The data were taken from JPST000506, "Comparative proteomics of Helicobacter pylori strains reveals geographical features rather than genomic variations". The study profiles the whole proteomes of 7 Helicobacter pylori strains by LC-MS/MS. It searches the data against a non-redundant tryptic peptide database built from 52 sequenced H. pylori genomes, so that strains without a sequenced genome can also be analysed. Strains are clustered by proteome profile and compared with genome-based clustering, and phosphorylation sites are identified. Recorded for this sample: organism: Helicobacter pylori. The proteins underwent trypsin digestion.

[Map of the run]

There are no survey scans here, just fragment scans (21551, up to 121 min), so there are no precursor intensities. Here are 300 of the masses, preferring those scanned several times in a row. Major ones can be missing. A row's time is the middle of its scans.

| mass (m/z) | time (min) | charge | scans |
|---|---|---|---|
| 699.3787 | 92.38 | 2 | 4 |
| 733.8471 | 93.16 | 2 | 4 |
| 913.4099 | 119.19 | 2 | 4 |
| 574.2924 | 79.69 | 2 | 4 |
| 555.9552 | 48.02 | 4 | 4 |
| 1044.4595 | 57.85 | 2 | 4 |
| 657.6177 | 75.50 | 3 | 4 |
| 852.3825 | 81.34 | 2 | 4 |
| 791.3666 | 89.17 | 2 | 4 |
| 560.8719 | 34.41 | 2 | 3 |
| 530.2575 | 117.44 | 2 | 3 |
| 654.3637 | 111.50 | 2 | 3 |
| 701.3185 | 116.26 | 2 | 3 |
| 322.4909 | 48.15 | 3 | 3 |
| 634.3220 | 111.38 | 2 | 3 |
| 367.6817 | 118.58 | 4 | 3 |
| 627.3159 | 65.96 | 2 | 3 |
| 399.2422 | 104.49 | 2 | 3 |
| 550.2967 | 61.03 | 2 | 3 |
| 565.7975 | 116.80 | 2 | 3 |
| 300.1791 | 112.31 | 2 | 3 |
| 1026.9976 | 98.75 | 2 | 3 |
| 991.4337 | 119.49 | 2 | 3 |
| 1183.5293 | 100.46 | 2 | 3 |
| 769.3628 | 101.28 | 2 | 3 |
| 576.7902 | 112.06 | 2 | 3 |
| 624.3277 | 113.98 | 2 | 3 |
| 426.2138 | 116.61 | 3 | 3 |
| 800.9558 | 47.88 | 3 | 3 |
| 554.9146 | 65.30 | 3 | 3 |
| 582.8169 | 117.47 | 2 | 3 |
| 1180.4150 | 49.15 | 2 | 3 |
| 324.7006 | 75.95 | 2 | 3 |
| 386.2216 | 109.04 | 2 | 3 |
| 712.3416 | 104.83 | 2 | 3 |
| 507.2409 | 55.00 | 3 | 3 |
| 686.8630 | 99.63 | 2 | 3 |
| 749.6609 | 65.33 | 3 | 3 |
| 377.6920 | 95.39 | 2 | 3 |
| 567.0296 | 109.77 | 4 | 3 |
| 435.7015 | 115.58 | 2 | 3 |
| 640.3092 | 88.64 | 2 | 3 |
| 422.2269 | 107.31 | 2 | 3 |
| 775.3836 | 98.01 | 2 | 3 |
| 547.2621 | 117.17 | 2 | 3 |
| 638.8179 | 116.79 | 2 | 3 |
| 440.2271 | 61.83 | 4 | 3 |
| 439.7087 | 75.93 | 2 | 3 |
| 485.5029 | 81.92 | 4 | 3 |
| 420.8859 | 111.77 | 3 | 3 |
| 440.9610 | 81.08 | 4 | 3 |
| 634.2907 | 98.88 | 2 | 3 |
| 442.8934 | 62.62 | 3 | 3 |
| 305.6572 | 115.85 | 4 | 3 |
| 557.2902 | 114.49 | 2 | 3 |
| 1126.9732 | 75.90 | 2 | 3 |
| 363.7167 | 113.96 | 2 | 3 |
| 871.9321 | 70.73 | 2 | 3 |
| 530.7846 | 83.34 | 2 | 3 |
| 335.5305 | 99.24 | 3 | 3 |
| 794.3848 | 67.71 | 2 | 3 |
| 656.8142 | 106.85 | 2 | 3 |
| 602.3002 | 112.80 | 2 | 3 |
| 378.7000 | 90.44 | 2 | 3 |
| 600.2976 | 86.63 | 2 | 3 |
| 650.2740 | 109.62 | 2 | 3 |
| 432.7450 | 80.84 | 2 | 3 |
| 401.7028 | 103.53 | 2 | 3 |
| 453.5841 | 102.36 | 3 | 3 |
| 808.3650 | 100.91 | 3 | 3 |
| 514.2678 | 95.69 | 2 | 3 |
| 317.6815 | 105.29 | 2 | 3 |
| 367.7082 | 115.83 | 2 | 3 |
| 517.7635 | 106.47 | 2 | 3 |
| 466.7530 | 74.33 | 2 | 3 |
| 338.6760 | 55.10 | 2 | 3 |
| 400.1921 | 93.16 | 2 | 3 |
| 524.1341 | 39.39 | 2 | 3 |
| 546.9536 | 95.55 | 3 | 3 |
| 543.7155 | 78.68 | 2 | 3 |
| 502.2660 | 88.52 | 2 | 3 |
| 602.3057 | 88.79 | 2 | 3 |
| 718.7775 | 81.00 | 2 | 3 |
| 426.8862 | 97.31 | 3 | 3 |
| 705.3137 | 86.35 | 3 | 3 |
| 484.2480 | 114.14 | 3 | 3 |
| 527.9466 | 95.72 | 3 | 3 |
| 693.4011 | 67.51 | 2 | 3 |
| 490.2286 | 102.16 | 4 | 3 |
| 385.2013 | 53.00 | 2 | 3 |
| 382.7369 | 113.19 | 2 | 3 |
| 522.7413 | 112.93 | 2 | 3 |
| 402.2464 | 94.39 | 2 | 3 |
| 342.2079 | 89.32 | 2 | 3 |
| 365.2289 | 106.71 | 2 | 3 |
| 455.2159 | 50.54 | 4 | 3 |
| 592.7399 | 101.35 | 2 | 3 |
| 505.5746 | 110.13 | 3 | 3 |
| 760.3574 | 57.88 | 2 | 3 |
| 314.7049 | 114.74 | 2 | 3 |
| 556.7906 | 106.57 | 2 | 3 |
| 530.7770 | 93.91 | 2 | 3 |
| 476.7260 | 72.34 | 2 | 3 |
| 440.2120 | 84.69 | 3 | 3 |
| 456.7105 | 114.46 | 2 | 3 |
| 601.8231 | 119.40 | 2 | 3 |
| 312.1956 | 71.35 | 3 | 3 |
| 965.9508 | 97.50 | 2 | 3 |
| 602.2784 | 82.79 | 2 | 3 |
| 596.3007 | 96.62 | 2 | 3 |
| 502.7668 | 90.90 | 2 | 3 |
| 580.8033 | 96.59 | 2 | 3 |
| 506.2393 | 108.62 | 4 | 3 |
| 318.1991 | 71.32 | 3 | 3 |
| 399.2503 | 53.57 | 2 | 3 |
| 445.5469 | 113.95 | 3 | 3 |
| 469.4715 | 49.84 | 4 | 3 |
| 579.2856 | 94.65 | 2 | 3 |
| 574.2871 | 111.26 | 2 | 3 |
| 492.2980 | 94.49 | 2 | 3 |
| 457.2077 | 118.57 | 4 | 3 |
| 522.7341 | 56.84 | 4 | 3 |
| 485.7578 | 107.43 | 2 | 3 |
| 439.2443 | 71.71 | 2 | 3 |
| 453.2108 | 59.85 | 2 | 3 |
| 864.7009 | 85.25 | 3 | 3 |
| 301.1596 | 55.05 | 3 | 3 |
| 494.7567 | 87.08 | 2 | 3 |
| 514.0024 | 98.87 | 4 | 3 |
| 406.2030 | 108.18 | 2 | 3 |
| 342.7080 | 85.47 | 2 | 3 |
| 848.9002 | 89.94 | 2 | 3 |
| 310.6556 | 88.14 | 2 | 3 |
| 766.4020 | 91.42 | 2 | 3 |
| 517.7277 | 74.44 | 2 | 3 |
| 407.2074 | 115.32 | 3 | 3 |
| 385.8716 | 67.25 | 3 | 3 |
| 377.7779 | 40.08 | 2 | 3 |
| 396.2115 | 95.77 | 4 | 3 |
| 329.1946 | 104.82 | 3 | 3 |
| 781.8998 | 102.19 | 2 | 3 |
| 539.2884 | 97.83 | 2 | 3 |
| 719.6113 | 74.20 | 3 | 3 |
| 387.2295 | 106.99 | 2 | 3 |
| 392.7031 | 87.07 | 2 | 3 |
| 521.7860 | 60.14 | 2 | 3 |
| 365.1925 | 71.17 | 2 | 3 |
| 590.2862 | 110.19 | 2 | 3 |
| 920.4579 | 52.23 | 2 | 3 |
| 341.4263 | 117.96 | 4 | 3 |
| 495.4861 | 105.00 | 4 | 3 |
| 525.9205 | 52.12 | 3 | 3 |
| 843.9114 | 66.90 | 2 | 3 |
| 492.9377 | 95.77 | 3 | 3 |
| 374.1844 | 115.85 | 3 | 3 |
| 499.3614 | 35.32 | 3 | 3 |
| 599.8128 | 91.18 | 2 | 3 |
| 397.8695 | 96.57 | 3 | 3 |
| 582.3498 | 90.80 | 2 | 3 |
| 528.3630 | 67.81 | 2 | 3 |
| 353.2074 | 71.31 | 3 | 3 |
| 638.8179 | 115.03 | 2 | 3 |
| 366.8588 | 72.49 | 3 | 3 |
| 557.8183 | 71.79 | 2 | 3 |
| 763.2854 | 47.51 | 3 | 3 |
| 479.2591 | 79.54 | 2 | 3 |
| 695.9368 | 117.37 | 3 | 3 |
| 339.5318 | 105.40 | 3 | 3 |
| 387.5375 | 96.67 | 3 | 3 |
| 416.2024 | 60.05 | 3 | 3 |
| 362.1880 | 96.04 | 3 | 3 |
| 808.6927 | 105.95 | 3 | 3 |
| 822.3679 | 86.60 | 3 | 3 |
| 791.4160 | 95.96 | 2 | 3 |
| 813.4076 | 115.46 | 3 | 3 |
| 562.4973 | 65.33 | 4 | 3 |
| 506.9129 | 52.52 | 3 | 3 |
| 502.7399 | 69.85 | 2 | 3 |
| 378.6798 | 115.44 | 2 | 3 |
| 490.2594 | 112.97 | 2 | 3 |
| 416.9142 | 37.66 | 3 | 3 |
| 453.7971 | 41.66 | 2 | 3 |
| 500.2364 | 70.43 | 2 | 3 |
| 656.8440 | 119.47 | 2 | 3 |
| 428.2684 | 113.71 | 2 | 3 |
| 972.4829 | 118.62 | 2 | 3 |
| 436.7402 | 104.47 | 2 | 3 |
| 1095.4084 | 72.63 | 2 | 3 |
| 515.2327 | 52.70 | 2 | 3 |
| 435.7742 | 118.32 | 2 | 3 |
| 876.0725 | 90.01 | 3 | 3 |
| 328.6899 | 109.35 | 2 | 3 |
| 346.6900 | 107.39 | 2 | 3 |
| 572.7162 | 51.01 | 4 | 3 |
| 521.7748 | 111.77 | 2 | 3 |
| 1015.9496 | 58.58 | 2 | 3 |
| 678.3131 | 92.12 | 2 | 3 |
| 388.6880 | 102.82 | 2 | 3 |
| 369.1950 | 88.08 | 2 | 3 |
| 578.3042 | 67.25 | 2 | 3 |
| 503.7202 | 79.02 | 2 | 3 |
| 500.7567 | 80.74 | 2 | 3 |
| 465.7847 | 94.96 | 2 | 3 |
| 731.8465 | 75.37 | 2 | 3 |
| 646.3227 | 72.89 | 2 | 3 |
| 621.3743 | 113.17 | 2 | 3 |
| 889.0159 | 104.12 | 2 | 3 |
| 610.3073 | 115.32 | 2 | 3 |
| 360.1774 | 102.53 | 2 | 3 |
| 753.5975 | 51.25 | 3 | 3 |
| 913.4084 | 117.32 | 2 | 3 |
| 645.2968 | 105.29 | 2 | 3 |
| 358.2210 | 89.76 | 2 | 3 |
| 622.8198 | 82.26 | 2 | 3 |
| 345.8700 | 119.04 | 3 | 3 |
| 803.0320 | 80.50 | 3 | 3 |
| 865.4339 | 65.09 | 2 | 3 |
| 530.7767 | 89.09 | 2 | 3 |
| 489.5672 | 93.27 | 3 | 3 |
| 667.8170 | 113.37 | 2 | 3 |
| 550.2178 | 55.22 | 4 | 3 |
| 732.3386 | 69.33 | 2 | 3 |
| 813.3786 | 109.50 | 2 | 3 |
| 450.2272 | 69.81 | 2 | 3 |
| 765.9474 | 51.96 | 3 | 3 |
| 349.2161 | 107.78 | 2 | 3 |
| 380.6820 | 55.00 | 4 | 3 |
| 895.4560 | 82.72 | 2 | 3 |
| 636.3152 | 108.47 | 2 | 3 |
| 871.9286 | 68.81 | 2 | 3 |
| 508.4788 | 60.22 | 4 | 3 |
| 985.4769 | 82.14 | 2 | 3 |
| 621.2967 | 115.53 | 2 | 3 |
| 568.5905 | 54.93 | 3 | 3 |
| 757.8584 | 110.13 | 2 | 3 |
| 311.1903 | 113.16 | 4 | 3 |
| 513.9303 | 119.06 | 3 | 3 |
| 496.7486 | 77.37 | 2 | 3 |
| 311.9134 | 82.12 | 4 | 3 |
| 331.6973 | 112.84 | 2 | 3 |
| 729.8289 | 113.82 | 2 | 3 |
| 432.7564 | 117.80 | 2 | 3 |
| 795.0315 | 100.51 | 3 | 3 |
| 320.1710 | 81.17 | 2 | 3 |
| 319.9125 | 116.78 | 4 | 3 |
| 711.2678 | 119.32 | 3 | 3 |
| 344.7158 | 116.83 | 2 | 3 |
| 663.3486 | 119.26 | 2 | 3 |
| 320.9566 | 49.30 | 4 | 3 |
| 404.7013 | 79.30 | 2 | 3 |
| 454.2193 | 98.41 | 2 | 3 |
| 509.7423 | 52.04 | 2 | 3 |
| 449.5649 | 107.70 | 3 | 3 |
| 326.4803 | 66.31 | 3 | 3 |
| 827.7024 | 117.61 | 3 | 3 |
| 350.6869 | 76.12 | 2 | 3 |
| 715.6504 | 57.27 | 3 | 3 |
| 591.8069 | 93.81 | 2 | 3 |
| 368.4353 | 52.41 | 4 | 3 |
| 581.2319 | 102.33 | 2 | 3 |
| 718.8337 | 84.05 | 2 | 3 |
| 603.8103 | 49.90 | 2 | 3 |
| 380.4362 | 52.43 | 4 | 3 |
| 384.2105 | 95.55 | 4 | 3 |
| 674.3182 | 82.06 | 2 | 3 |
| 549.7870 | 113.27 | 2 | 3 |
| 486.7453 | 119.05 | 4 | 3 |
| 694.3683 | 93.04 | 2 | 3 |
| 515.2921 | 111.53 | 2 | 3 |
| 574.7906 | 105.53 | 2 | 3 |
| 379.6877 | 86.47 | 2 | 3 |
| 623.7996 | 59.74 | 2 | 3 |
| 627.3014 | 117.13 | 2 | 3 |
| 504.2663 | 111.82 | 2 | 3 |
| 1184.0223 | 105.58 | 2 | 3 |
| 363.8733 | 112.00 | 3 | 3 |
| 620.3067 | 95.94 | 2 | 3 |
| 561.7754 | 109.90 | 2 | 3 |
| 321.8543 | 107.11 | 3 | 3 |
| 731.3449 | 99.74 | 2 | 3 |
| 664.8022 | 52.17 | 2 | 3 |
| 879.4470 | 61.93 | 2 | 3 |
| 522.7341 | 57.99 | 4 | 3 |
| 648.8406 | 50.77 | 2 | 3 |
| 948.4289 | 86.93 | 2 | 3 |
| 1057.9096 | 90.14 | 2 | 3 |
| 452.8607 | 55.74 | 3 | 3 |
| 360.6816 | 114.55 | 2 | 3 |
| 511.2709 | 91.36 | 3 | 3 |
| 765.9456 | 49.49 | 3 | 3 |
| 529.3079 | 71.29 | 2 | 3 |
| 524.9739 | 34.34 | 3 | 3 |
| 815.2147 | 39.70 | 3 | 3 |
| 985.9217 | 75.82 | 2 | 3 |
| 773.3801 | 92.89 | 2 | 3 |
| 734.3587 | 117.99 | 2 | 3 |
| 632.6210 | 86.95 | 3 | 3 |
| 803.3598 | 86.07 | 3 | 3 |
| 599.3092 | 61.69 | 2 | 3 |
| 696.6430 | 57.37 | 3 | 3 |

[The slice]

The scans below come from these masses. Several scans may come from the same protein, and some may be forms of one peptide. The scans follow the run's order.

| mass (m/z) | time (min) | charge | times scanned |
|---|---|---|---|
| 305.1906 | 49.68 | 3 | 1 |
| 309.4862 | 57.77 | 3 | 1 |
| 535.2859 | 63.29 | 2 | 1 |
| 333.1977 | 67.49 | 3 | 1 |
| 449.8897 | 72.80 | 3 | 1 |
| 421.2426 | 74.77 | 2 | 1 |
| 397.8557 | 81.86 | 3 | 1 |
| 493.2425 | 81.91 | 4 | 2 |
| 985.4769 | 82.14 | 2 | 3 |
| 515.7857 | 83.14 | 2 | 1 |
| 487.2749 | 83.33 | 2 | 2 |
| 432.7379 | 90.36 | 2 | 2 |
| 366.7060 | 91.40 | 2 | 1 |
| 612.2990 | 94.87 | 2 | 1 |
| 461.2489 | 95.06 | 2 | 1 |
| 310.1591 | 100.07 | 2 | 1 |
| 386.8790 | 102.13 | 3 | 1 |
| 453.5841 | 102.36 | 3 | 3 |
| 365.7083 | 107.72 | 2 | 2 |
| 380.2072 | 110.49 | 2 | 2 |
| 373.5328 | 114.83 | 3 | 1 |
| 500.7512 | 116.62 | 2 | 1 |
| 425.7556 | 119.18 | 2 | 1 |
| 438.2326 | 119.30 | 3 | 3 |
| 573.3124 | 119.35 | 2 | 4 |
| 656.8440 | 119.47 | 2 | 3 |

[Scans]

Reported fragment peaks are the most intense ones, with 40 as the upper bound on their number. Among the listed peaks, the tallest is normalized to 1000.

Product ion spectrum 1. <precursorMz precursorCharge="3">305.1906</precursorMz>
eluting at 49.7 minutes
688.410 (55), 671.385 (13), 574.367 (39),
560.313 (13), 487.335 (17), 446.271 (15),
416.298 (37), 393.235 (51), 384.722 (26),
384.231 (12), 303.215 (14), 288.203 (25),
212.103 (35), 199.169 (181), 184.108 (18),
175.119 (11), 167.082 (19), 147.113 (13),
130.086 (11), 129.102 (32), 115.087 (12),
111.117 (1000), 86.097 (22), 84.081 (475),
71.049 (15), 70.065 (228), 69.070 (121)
Leading candidate: KPNSALRK
Certainty: high, 99%
Not ruled out: none found
Labelled peaks: y1 147.113, y2 303.215, y3 416.298, y4 487.335, y5 574.367, y6 688.410, y7++ 393.235, b7++ 384.231, y1-H2O 129.102, y1-NH3 130.086, y6-NH3 671.385, y7-NH3++ 384.722, imm(P) 70.065, imm(K-NH3) 84.081, imm(L/I) 86.097

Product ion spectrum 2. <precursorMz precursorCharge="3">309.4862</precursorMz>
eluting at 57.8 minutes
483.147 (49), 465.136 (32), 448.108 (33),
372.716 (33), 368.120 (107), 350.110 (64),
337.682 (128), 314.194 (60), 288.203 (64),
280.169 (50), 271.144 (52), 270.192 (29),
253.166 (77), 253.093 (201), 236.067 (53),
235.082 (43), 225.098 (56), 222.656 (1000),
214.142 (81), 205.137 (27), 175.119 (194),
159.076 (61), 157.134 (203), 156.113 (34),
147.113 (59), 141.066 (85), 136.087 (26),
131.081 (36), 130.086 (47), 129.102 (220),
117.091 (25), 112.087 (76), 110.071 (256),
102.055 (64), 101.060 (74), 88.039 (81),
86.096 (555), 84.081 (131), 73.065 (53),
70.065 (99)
Leading candidate: DHDDLRR
Certainty: fairly high, 95%
Not ruled out: none found
Labelled peaks: y1 175.119, y3++ 222.656, y4++ 280.169, y5++ 337.682, y6+++ 271.144, b2 253.093, b3 368.120, b4 483.147, y2-NH3 314.194, y3-NH3++ 214.142, b2-H2O 235.082, b3-H2O 350.110, b4-H2O 465.136, a1 88.039, a2 225.098, int LR 270.192, imm(L/I) 86.096, imm(H) 110.071, imm(R-NH3) 112.087

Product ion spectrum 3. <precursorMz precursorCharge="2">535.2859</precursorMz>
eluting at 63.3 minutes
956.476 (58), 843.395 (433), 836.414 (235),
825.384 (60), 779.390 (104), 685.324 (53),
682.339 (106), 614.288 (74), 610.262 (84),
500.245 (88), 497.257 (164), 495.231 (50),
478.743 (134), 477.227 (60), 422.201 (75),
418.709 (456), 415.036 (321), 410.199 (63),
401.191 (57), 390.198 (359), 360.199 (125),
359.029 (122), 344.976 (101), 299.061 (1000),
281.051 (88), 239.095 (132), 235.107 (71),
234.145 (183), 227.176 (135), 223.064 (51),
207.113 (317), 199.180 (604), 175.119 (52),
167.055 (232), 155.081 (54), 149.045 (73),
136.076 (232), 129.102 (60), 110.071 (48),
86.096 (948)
Leading candidate: IIGTAHQDSK
Certainty: high, 99%
Not ruled out: none found
Labelled peaks: y2 234.145, y4 477.227, y5 614.288, y6 685.324, y8 843.395, y8++ 422.201, y9 956.476, y9++ 478.743, b2 227.176, b8 836.414, y1-H2O 129.102, y8-H2O 825.384, b8-NH3++ 410.199, a2 199.180, imm(L/I) 86.096, imm(H) 110.071
Probable second peptide in the scan: AYGPGQHGQR (2+), giving y1 175.119, b2 235.107, y3 360.199, y4 497.257, y6 682.339, y7 779.390

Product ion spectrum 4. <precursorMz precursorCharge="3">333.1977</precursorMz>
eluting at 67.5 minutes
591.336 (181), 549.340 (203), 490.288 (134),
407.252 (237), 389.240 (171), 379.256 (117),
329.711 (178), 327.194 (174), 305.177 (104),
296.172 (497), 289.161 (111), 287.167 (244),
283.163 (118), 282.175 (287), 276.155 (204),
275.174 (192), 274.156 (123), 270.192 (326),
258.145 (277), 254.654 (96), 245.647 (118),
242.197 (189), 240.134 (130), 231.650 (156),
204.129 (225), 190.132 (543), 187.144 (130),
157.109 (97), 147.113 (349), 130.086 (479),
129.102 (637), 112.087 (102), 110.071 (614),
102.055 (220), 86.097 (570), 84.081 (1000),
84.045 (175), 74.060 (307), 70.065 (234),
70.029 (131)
Leading candidate: RLHTTIEK
Certainty: high, 99%
Not ruled out: none found
Labelled peaks: y1 147.113, y1++ 74.060, y2 276.155, y3 389.240, y4 490.288, y4++ 245.647, y5 591.336, y5++ 296.172, b2 270.192, b3 407.252, b3++ 204.129, b4++ 254.654, b5++ 305.177, y1-H2O 129.102, y1-NH3 130.086, y2-H2O 258.145, y5-H2O++ 287.167, a2 242.197, a3 379.256, precursor-H2O+++ 327.194, imm(E-H2O) 84.045, imm(K-NH3) 84.081, imm(L/I) 86.097, imm(E) 102.055, imm(H) 110.071, imm(R-NH3) 112.087

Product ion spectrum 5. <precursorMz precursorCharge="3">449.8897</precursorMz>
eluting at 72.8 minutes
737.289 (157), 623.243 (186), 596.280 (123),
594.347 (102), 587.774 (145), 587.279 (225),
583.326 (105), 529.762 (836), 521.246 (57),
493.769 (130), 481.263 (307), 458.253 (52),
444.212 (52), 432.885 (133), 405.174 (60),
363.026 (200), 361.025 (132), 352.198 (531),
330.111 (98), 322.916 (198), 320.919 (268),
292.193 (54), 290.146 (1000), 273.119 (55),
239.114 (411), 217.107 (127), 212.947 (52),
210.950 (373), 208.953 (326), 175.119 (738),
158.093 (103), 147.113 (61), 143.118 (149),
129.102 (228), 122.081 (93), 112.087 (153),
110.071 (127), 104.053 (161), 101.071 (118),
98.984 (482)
Leading candidate: RRGQINSMDDR
Certainty: high, 99%
Not ruled out: none found
Labelled peaks: y1 175.119, y2 290.146, y3 405.174, y5 623.243, y6 737.289, y10++ 596.280, b9++ 529.762, b10++ 587.279, y1-NH3 158.093, y2-NH3 273.119, b4-NH3 481.263, b5-NH3 594.347, b9-NH3++ 521.246, precursor-NH3+++ 444.212, imm(Q) 101.071, imm(M) 104.053, imm(R-NH3) 112.087

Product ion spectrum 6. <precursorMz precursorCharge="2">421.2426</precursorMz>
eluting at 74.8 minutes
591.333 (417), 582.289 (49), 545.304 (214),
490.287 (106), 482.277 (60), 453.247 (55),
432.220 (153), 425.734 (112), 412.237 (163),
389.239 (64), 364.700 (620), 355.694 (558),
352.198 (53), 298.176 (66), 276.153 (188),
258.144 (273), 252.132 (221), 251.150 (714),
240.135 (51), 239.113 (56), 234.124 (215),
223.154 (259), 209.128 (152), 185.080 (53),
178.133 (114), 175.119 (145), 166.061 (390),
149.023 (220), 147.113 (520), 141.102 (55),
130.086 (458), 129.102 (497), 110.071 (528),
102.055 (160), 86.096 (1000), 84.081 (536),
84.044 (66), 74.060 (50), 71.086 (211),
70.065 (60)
Relative to scan 4, the neutral mass is about 156.10 Da lighter. Shared peaks include that scan's y1, y2, y3, y4 and y5. Shifted by that mass: that scan's b3 to 251.150 (b2 here).
Leading candidate: LHTTIEK
Certainty: high, 99%
Not ruled out: none found
Labelled peaks: y1 147.113, y2 276.153, y3 389.239, y4 490.287, y5 591.333, y6++ 364.700, b2 251.150, b3 352.198, b4 453.247, y1-H2O 129.102, y1-NH3 130.086, y2-H2O 258.144, y6-H2O++ 355.694, a2 223.154, precursor-H2O++ 412.237, int HT 239.113, imm(T) 74.060, imm(E-H2O) 84.044, imm(K-NH3) 84.081, imm(L/I) 86.096, imm(E) 102.055, imm(H) 110.071

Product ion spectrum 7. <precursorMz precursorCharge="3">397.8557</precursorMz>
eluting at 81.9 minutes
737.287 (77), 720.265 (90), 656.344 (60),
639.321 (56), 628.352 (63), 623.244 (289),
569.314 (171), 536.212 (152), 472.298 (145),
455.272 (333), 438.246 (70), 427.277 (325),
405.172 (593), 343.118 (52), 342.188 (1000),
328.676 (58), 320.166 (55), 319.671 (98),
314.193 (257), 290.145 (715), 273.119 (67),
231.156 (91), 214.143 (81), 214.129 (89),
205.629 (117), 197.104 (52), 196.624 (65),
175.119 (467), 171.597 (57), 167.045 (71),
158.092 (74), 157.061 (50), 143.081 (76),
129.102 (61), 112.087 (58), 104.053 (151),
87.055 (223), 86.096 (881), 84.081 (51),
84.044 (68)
Against scan 5, the neutral mass is about 156.10 Da lighter. The peaks in common include scan 5's y1, y2, y3, y5 and y6.
Leading candidate: RGQINSMDDR
Certainty: high, 99%
Not ruled out: none found
Labelled peaks: y1 175.119, y2 290.145, y3 405.172, y4 536.212, y5 623.244, y6 737.287, b2 214.129, b3 342.188, b3++ 171.597, b4 455.272, b5 569.314, b6 656.344, b6++ 328.676, y1-NH3 158.092, y2-NH3 273.119, y6-NH3 720.265, b2-NH3 197.104, b4-NH3 438.246, b6-NH3 639.321, b6-H2O++ 319.671, b6-NH3++ 320.166, a3 314.193, a4 427.277, a6 628.352, imm(Q-NH3) 84.044, imm(L/I) 86.096, imm(N) 87.055, imm(M) 104.053, imm(R-NH3) 112.087

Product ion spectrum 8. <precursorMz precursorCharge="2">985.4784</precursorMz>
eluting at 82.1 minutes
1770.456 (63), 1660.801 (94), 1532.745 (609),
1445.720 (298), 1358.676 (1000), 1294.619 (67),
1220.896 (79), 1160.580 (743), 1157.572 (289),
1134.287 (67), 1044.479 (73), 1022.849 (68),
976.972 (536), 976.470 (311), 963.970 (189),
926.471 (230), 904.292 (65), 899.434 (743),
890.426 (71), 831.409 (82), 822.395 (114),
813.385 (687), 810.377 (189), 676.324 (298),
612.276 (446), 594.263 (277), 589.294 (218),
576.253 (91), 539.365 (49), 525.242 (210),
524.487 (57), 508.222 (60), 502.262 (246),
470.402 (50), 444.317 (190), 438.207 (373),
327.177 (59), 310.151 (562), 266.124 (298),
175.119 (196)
Leading candidate: TAHQSSPTPHIHSSPTER
Certainty: high, 99%
Not ruled out: none found
Labelled peaks: y1 175.119, y4 502.262, y5 589.294, y6 676.324, y7 813.385, y8 926.471, y10 1160.580, y12 1358.676, y13 1445.720, y14 1532.745, y15 1660.801, y16++ 899.434, b3 310.151, b4 438.207, b5 525.242, b6 612.276, b8 810.377, b10 1044.479, b11 1157.572, b12 1294.619, y15-NH3++ 822.395, y16-H2O++ 890.426, b6-H2O 594.263, precursor-H2O++ 976.470, precursor-NH3++ 976.972, int HQ 266.124

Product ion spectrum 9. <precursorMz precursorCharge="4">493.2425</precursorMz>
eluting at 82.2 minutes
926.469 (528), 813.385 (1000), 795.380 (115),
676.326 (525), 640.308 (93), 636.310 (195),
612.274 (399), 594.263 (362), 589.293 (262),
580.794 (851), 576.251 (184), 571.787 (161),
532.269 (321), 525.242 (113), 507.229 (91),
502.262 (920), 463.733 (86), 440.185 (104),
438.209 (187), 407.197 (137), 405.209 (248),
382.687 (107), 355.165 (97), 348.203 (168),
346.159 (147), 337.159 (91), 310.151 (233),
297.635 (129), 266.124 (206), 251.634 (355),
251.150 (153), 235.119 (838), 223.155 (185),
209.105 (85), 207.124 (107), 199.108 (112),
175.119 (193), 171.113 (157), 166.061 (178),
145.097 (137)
The same neutral mass as scan 8, in a different charge state and at about the same time. Shared peaks include that scan's b5, b6, y1, y4, y5, y6, y7 and y8.
Leading candidate: TAHQSSPTPHIHSSPTER
Certainty: high, 99%
Not ruled out: none found
Labelled peaks: y1 175.119, y3 405.209, y4 502.262, y4++ 251.634, y5 589.293, y6 676.326, y7 813.385, y7++ 407.197, y8 926.469, y8++ 463.733, y9++ 532.269, y10++ 580.794, b3 310.151, b4 438.209, b5 525.242, b6 612.274, b7++ 355.165, y7-H2O 795.380, y10-H2O++ 571.787, b5-H2O 507.229, b6-H2O 594.263, b6-H2O++ 297.635, b7-H2O++ 346.159, a2 145.097, int PT-CO 171.113, int PT 199.108, int PH-CO 207.124, int AH 209.105, int HI-CO 223.155, int PH 235.119, int HI 251.150, int HQ 266.124, int AHQ 337.159, int PHI 348.203

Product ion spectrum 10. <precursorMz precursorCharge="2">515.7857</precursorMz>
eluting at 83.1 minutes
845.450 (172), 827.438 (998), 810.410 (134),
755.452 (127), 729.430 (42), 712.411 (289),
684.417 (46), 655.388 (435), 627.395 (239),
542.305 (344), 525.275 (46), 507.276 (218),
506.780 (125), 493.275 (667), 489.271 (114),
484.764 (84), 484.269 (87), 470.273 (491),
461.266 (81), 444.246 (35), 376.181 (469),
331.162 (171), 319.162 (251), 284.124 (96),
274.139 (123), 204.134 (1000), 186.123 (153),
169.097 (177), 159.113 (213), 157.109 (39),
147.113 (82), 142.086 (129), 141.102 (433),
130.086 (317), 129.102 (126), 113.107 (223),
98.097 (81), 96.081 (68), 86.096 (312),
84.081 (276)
Leading candidate: RLNSALGDK(cam)
Certainty: medium, 70%
Not ruled out: none found
Labelled peaks: y1 204.134, y2 319.162, y3 376.181, y4 489.271, b5 542.305, b6 655.388, b7 712.411, b8 827.438, y1-H2O 186.123, b5-NH3 525.275, b8-NH3 810.410, a6 627.395, a7 684.417, precursor-H2O++ 506.780, precursor-NH3++ 507.276, imm(L/I) 86.096

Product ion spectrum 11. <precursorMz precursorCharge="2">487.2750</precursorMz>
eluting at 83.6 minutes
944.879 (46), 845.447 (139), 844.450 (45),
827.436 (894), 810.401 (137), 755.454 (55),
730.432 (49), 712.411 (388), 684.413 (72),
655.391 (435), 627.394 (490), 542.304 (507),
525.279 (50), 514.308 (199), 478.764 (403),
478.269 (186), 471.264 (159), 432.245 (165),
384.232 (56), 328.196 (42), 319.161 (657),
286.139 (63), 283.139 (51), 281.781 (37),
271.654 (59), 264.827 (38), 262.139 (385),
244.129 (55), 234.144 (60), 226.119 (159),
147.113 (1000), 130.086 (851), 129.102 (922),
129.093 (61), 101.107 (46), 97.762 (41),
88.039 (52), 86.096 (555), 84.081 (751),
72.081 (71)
Leading candidate: RLNSALGDK
Certainty: high, 99%
Not ruled out: none found
Labelled peaks: y1 147.113, y2 262.139, y3 319.161, y4 432.245, b3 384.232, b4 471.264, b5 542.304, b5++ 271.654, b6 655.391, b6++ 328.196, b7 712.411, b8 827.436, y1-H2O 129.102, y1-NH3 130.086, y2-H2O 244.129, b5-NH3 525.279, b8-NH3 810.401, a5 514.308, a6 627.394, a7 684.413, precursor-H2O++ 478.269, precursor-NH3++ 478.764, int LGD 286.139, imm(K-NH3) 84.081, imm(L/I) 86.096, imm(D) 88.039, imm(K) 101.107

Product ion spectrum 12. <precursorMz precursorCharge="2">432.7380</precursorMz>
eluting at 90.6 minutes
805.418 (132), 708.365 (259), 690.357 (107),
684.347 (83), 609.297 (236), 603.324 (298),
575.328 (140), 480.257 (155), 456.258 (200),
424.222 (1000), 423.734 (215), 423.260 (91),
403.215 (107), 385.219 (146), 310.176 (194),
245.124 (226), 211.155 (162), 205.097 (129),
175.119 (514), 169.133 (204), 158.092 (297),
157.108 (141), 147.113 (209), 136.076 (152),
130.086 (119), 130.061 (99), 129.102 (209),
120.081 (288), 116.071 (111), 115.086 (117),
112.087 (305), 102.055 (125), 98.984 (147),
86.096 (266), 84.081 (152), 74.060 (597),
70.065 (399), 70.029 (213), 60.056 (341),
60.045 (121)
Leading candidate: RVEAFSR
Certainty: high, 99%
Not ruled out: none found
Labelled peaks: y1 175.119, y4 480.257, y5 609.297, y6 708.365, b3 385.219, b4 456.258, b5 603.324, b6 690.357, y1-H2O 157.108, y1-NH3 158.092, y2-NH3 245.124, a5 575.328, precursor-H2O++ 423.734, precursor-NH3++ 424.222, imm(S) 60.045, imm(E) 102.055, imm(R-NH3) 112.087, imm(F) 120.081

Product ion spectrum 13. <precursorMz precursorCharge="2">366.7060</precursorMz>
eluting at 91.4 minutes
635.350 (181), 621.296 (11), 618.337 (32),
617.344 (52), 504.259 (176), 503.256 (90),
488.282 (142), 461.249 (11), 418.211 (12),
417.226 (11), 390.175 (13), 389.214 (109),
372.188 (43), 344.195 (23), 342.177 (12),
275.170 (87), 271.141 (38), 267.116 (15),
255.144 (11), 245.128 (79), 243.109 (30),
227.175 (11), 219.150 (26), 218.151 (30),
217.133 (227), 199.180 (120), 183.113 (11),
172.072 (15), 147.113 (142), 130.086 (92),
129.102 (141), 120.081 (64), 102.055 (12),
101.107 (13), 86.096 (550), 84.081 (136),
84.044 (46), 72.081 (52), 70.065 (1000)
Leading candidate: PFVNGAK
Certainty: high, 99%
Not ruled out: none found
Labelled peaks: y1 147.113, y2 218.151, y3 275.170, y4 389.214, y5 488.282, y6 635.350, b2 245.128, b3 344.195, y1-H2O 129.102, y1-NH3 130.086, y4-NH3 372.188, a2 217.133, int NG 172.072, int NGA 243.109, int VNG 271.141, int VNGA 342.177, int FVNG 418.211, imm(P) 70.065, imm(V) 72.081, imm(K-NH3) 84.081, imm(K) 101.107, imm(F) 120.081

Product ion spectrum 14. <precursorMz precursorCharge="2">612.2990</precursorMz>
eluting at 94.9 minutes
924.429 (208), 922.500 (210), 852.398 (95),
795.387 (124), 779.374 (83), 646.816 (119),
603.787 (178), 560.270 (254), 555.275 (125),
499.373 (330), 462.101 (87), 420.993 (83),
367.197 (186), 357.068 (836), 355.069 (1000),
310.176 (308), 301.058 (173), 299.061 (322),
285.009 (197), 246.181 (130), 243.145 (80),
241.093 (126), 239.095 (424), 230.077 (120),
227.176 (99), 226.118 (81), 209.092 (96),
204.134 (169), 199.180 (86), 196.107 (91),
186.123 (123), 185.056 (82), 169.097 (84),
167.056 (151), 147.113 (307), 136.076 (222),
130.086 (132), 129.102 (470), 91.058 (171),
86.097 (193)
Leading candidate: NKE(cam)ENLEYK
Certainty: low, 45%
Not ruled out: NKEENLE(cam)YK [very low, 10%]; NKEE(cam)NLEYK [very low, 10%]
Labelled peaks, taking the likeliest candidate: y1 147.113, y2 310.176, y6 795.387, y8++ 555.275, b2 243.145, y1-H2O 129.102, y1-NH3 130.086, b2-NH3 226.118, precursor-NH3++ 603.787, imm(L/I) 86.097, imm(Y) 136.076

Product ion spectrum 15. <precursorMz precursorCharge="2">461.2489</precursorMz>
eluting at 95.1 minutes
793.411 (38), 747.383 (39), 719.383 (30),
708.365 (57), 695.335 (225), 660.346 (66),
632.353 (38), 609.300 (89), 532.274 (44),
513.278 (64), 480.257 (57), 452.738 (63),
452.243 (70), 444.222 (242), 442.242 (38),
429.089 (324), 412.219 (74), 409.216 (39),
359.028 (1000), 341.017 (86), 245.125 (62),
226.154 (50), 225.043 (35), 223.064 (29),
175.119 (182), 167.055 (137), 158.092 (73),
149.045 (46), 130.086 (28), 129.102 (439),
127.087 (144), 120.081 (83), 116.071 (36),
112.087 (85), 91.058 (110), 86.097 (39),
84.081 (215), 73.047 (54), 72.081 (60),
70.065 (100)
Against scan 12, the neutral mass is about 57.02 Da heavier. The peaks in common include scan 12's y1, y4, y5 and y6. Moved by the same mass: scan 12's b3 to 442.242, b4 to 513.278, b5 to 660.346, b6 to 747.383.
Leading candidate: (cam)-RVEAFSR
Certainty: medium, 80%
Not ruled out: none found
Labelled peaks: y1 175.119, y3 409.216, y4 480.257, y5 609.300, y6 708.365, b3 442.242, b4 513.278, b5 660.346, b6 747.383, y1-NH3 158.092, y2-NH3 245.125, a5 632.353, a6 719.383, precursor-H2O++ 452.243, precursor-NH3++ 452.738, imm(V) 72.081, imm(R-NH3) 112.087, imm(F) 120.081

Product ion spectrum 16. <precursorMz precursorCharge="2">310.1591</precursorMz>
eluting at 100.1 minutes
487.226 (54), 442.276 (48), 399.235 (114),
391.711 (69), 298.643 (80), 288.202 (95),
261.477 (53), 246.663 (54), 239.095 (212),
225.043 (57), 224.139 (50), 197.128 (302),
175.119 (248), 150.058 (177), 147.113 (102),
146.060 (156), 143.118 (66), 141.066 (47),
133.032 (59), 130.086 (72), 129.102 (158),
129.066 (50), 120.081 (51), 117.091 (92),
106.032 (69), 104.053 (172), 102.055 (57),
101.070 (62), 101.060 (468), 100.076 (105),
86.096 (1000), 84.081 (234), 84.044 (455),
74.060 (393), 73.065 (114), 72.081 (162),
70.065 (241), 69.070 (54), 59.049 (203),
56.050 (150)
Leading candidate: unknown

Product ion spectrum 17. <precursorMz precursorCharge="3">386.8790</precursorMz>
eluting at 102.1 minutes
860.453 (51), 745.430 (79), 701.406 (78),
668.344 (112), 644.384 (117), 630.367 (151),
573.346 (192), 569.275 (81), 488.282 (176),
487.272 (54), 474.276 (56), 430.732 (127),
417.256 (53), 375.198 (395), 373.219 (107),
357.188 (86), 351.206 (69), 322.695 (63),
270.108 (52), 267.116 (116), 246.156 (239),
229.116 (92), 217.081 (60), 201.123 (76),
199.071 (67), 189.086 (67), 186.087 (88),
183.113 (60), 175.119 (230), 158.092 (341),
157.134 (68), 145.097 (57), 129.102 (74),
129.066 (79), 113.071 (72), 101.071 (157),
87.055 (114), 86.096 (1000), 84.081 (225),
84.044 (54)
Leading candidate: unassigned

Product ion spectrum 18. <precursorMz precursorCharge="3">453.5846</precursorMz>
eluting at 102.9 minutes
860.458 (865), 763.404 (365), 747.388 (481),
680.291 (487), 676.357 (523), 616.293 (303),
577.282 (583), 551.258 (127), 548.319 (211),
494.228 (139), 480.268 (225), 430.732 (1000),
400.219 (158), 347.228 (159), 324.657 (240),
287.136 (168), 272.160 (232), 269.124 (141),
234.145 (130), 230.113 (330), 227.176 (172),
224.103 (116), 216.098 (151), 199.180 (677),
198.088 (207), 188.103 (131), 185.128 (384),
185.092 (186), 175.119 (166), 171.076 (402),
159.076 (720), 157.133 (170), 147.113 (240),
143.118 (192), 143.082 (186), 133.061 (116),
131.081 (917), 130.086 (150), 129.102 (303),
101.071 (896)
Leading candidate: (cam)-ASAIVPSGASTGKR
Certainty: medium, 65%
Not ruled out: none found
Labelled peaks: y1 175.119, y5 548.319, y8 763.404, y9 860.458, y9++ 430.732, y10++ 480.268, b2 216.098, b3 287.136, b4 400.219, b2-H2O 198.088, b3-H2O 269.124, a1 101.071, a2 188.103, int SAI 272.160

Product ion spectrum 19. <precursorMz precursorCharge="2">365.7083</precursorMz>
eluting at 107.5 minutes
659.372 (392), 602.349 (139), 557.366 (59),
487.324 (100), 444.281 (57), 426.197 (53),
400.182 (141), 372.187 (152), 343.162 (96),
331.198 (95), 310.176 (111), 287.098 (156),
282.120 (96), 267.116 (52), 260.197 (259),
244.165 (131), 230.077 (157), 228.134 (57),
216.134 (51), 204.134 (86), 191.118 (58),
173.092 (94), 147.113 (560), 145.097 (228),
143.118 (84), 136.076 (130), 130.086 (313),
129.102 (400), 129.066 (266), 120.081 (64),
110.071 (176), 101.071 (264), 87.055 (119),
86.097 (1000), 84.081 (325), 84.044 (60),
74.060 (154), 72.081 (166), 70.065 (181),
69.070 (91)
Leading candidate: AGDNILK
Certainty: high, 99%
Not ruled out: none found
Labelled peaks: y1 147.113, y2 260.197, y4 487.324, y4++ 244.165, y5 602.349, y6 659.372, b2 129.066, y1-H2O 129.102, y1-NH3 130.086, a2 101.071, int NI 228.134, int DN 230.077, int GDN 287.098, int DNI 343.162, int GDNI 400.182, imm(K-NH3) 84.081, imm(L/I) 86.097, imm(N) 87.055

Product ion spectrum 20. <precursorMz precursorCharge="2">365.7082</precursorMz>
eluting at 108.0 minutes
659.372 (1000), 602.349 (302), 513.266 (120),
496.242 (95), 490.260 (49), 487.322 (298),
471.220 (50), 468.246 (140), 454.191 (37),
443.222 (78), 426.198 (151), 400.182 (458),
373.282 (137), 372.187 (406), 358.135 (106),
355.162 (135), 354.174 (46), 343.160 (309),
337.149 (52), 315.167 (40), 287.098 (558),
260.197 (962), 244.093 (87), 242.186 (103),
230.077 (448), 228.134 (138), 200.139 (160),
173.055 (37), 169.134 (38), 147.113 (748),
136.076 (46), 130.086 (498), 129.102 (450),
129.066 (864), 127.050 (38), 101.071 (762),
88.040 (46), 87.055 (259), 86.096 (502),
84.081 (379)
The same precursor as scan 19. Recurring here: that scan's b2, y1, y2, y4, y5 and y6.
Leading candidate: AGDNILK
Certainty: high, 99%
Not ruled out: none found
Labelled peaks: y1 147.113, y2 260.197, y3 373.282, y4 487.322, y5 602.349, y6 659.372, b2 129.066, b3 244.093, b4 358.135, b5 471.220, y1-H2O 129.102, y1-NH3 130.086, y2-H2O 242.186, b5-NH3 454.191, a2 101.071, a5 443.222, int GD 173.055, int NI-CO 200.139, int NI 228.134, int DN 230.077, int GDN 287.098, int DNI 343.160, int GDNI 400.182, imm(K-NH3) 84.081, imm(L/I) 86.096, imm(N) 87.055, imm(D) 88.040

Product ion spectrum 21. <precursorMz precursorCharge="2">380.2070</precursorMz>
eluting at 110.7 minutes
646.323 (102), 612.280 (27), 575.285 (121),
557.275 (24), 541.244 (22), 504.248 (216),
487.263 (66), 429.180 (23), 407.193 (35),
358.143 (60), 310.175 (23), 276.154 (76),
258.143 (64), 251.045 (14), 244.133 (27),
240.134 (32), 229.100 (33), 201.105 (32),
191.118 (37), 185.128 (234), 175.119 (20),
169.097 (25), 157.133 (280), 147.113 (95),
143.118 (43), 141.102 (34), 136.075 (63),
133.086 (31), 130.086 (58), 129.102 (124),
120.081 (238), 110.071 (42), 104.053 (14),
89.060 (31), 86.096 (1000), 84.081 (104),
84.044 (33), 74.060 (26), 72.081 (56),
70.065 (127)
Leading candidate: LAAPMEK
Certainty: high, 99%
Not ruled out: none found
Labelled peaks: y1 147.113, y2 276.154, y3 407.193, y4 504.248, y5 575.285, y6 646.323, b2 185.128, y1-H2O 129.102, y1-NH3 130.086, y2-H2O 258.143, y5-H2O 557.275, a2 157.133, int AP-CO 141.102, int AP 169.097, int PM-CO 201.105, int PM 229.100, int AAP 240.134, int PME 358.143, int APME 429.180, imm(P) 70.065, imm(E-H2O) 84.044, imm(K-NH3) 84.081, imm(L/I) 86.096, imm(M) 104.053

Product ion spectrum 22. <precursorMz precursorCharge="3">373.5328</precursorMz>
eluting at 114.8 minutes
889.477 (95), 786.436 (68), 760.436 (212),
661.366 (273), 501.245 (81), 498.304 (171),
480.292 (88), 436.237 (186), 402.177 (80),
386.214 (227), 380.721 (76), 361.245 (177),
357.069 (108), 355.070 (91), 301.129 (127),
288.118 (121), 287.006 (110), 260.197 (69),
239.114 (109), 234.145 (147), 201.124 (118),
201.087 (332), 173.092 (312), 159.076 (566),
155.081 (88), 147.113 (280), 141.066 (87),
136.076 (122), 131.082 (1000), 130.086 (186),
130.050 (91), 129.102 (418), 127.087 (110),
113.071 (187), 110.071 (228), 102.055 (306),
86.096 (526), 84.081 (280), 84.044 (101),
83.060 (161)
Leading candidate: ASAEVYHTLK
Certainty: high, 99%
Not ruled out: none found
Labelled peaks: y1 147.113, y2 260.197, y3 361.245, y4 498.304, y5 661.366, y6 760.436, y6++ 380.721, y7 889.477, b2 159.076, y1-H2O 129.102, y1-NH3 130.086, y4-H2O 480.292, y7-H2O++ 436.237, b2-H2O 141.066, a2 131.082, int AE-CO 173.092, int AE 201.087, int HT 239.114, int SAE 288.118, int YH 301.129, int YHT 402.177, int VYHT 501.245, imm(E-H2O) 84.044, imm(K-NH3) 84.081, imm(L/I) 86.096, imm(E) 102.055, imm(H) 110.071, imm(Y) 136.076

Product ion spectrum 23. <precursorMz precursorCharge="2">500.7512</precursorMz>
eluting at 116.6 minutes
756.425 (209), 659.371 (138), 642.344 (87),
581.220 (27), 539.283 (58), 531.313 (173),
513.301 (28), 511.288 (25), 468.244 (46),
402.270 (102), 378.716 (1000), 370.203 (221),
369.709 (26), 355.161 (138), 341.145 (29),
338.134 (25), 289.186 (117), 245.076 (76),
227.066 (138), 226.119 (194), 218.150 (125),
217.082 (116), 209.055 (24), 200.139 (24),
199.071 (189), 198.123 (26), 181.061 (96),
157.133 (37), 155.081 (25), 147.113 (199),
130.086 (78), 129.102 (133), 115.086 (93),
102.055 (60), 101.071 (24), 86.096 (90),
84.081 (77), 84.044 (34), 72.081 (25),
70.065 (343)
Leading candidate: EDPQELAAK
Certainty: high, 99%
Not ruled out: none found
Labelled peaks: y1 147.113, y2 218.150, y3 289.186, y4 402.270, y5 531.313, y6 659.371, y7 756.425, y7++ 378.716, b2 245.076, y1-H2O 129.102, y1-NH3 130.086, y2-H2O 200.139, y5-H2O 513.301, y6-NH3 642.344, y7-H2O++ 369.709, y7-NH3++ 370.203, b2-H2O 227.066, b5-H2O 581.220, a1 102.055, a2 217.082, int PQ-CO 198.123, int PQ 226.119, int DPQ 341.145, int PQE 355.161, int PQEL 468.244, int PQELA 539.283, imm(P) 70.065, imm(E-H2O) 84.044, imm(K-NH3) 84.081, imm(L/I) 86.096, imm(Q) 101.071

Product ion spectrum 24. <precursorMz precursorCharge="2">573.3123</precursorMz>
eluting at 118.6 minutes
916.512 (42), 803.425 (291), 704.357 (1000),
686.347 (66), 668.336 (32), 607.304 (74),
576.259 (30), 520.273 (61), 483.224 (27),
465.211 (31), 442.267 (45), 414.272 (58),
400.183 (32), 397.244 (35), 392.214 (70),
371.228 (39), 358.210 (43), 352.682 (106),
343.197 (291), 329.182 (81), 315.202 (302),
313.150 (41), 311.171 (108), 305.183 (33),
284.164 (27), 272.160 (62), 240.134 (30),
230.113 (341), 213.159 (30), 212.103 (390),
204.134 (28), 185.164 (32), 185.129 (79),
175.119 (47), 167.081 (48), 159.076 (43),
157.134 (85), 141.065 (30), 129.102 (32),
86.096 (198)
Leading candidate: ASAIVPSGASTGK
Certainty: high, 99%
Not ruled out: none found
Labelled peaks: y2 204.134, y3 305.183, y4 392.214, y6 520.273, y7 607.304, y8 704.357, y8++ 352.682, y9 803.425, y10 916.512, b2 159.076, b3 230.113, b4 343.197, b5 442.267, y1-H2O 129.102, y8-H2O 686.347, b2-H2O 141.065, b3-H2O 212.103, a4 315.202, a5 414.272, int AI-CO 157.134, int AI 185.129, int IV-CO 185.164, int IV 213.159, int SAI 272.160, int PSGA 313.150, int SAIV 371.228, int IVPS 397.244, int PSGAS 400.183, imm(L/I) 86.096

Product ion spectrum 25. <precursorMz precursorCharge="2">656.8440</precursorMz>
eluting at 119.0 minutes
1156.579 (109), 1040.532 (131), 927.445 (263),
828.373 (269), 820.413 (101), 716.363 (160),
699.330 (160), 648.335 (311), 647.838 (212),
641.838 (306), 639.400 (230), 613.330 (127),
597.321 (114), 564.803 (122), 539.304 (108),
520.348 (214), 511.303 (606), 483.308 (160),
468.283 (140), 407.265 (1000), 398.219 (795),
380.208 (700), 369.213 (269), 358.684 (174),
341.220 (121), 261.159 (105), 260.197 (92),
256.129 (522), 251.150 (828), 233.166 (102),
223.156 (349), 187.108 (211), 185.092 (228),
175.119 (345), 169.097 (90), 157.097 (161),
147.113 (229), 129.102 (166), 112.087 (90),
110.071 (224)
Leading candidate: SPALVEC(cam)PQRR
Certainty: high, 99%
Not ruled out: none found
Labelled peaks: y1 175.119, y5 716.363, y5++ 358.684, y9++ 564.803, y10++ 613.330, b2 185.092, b3 256.129, b4 369.213, b5 468.283, b6 597.321, y4-NH3 539.304, y5-NH3 699.330, y6-NH3 828.373, y7-NH3 927.445, y8-NH3 1040.532, a2 157.097, a4 341.220, precursor-H2O++ 647.838, precursor-NH3++ 648.335, imm(R-NH3) 112.087

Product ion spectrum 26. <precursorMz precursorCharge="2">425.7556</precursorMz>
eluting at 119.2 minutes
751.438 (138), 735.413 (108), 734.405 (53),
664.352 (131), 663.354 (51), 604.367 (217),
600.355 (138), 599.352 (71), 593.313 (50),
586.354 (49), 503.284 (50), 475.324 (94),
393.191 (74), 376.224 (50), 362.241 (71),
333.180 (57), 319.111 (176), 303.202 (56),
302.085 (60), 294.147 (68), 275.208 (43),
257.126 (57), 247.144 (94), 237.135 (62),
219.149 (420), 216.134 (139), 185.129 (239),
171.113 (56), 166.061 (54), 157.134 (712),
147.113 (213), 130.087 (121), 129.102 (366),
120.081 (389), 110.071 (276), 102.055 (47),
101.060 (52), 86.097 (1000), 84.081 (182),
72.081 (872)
Leading candidate: VFELSKK
Certainty: high, 99%
Not ruled out: none found
Labelled peaks: y1 147.113, y2 275.208, y3 362.241, y4 475.324, y5 604.367, y6 751.438, y6++ 376.224, b2 247.144, y1-H2O 129.102, y1-NH3 130.087, y5-H2O 586.354, y6-NH3 734.405, a2 219.149, int SK 216.134, imm(V) 72.081, imm(K-NH3) 84.081, imm(L/I) 86.097, imm(E) 102.055, imm(F) 120.081

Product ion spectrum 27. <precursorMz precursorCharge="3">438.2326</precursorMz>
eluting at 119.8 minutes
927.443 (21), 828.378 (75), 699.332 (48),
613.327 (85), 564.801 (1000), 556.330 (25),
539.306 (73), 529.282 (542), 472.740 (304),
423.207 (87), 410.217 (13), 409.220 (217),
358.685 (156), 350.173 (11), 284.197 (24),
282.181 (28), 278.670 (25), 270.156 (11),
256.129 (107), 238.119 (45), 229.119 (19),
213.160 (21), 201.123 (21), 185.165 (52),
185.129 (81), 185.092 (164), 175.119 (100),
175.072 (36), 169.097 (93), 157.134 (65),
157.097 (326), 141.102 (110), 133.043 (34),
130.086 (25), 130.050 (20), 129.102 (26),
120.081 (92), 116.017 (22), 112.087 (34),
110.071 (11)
Same neutral mass as scan 25, at another charge. Shared peaks include scan 25's b2, b3, y1, y5++, y9++ and y10++.
Leading candidate: SPALVEC(cam)PQRR
Certainty: high, 99%
Not ruled out: none found
Labelled peaks: y1 175.119, y4 556.330, y4++ 278.670, y5++ 358.685, y6++ 423.207, y7++ 472.740, y8++ 529.282, y9++ 564.801, y10++ 613.327, y10+++ 409.220, b2 185.092, b3 256.129, y4-NH3 539.306, y4-NH3++ 270.156, y5-NH3 699.332, y5-NH3++ 350.173, y6-NH3 828.378, y7-NH3 927.443, b3-H2O 238.119, a2 157.097, int PA-CO 141.102, int AL-CO 157.134, int PA 169.097, int AL 185.129, int LV-CO 185.165, int VE-CO 201.123, int LV 213.160, int VE 229.119, int PAL 282.181, int ALV 284.197, imm(R-NH3) 112.087, imm(C(cam)) 133.043

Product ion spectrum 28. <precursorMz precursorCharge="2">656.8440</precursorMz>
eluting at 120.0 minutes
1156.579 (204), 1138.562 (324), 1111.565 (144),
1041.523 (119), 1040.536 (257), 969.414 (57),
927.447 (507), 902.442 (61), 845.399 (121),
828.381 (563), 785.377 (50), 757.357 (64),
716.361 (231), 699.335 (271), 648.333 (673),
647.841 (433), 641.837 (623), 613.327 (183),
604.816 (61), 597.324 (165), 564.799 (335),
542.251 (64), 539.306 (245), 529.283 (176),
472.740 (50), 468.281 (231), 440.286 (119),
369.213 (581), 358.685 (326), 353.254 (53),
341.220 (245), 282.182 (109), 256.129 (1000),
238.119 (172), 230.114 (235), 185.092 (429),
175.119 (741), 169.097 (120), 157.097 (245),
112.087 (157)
Same precursor as scan 25. Shared peaks include scan 25's b4, b5, b6, y1, y5, y5++, y9++ and y10++.
Leading candidate: SPALVEC(cam)PQRR
Certainty: high, 99%
Not ruled out: none found
Labelled peaks: y1 175.119, y5 716.361, y5++ 358.685, y6 845.399, y7++ 472.740, y8++ 529.283, y9++ 564.799, y10++ 613.327, b2 185.092, b3 256.129, b4 369.213, b5 468.281, b6 597.324, b7 757.357, b10 1138.562, y4-NH3 539.306, y5-NH3 699.335, y6-NH3 828.381, y7-NH3 927.447, y8-NH3 1040.536, y9-NH3 1111.565, y10-NH3++ 604.816, b3-H2O 238.119, a2 157.097, a4 341.220, a5 440.286, precursor-H2O++ 647.841, precursor-NH3++ 648.333, int PA 169.097, int PAL 282.182, int C(cam)PQR 542.251, imm(R-NH3) 112.087

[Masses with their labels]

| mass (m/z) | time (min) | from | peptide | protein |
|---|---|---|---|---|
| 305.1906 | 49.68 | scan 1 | KPNSALRK | rpsL |
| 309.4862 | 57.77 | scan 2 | DHDDLRR | fucTa |
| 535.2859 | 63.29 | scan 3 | IIGTAHQDSK | ftsA |
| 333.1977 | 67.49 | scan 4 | RLHTTIEK | hslU |
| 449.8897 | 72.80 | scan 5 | RRGQINSMDDR | fusA |
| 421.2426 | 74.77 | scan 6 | LHTTIEK | hslU |
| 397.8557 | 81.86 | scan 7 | RGQINSMDDR | fusA |
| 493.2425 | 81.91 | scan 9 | TAHQSSPTPHIHSSPTER | ftsA |
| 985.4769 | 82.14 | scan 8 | TAHQSSPTPHIHSSPTER | ftsA |
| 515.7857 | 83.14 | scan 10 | RLNSALGDK(cam) (uncertain) | HP_1037, if the peptide is right |
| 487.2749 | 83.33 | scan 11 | RLNSALGDK | HP_1037 |
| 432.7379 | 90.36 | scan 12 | RVEAFSR | Peptidase S41 (A0ABD6QXG8) |
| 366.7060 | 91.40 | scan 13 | PFVNGAK | rplU |
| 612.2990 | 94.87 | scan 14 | NKE(cam)ENLEYK (only a guess) | Peptidase S41 (A0ABD6QXG8), if the peptide is right |
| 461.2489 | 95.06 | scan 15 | (cam)-RVEAFSR (uncertain) | Peptidase S41 (A0ABD6QXG8), if the peptide is right |
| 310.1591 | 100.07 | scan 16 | not assigned | - |
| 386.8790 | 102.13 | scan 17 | not assigned | - |
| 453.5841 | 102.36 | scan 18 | (cam)-ASAIVPSGASTGKR (uncertain) | eno, if the peptide is right |
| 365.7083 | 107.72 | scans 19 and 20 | AGDNILK | a variant or close relative of Peptidase S41 (A0ABD6QXG8) |
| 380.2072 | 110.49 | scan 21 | LAAPMEK | ftsA |
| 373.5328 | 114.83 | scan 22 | ASAEVYHTLK | eno |
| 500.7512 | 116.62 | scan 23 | EDPQELAAK | Peptidase S41 (A0ABD6QXG8) |
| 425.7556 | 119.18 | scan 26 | VFELSKK | pqqE |
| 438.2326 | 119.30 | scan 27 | SPALVEC(cam)PQRR | rpsL |
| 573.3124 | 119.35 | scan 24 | ASAIVPSGASTGK | eno |
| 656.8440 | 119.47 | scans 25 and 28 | SPALVEC(cam)PQRR | rpsL |

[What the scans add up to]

- Scans 1, 25, 27 and 28: 2 peptides of Small ribosomal subunit protein uS12 (rpsL, P0A0X4). These scans cover residues 21-31 and 44-51 of its 135 residues.
- Scans 3, 8, 9 and 21: 3 peptides of Cell division protein FtsA (ftsA, A0AAE7TR08). These scans cover residues 36-45, 381-387 and 438-455 of its 498 residues.
- Scans 4 and 6: 2 peptides of ATP-dependent protease ATPase subunit HslU (hslU, O25254). These scans cover residues 394-401 of its 443 residues.
- Scans 5 and 7: 2 peptides of Elongation factor G (fusA, P56002). These scans cover residues 626-636 of its 692 residues.
- Scans 12, 19, 20 and 23: 3 peptides of Peptidase S41 (B0X56_03870, A0ABD6QXG8) or of its close relatives. Scans 14 and 15 may belong here too.
- Scans 22 and 24: 2 peptides of Enolase (eno, P48285). These scans cover residues 33-45 and 181-190 of its 426 residues. Scan 18 may belong here too.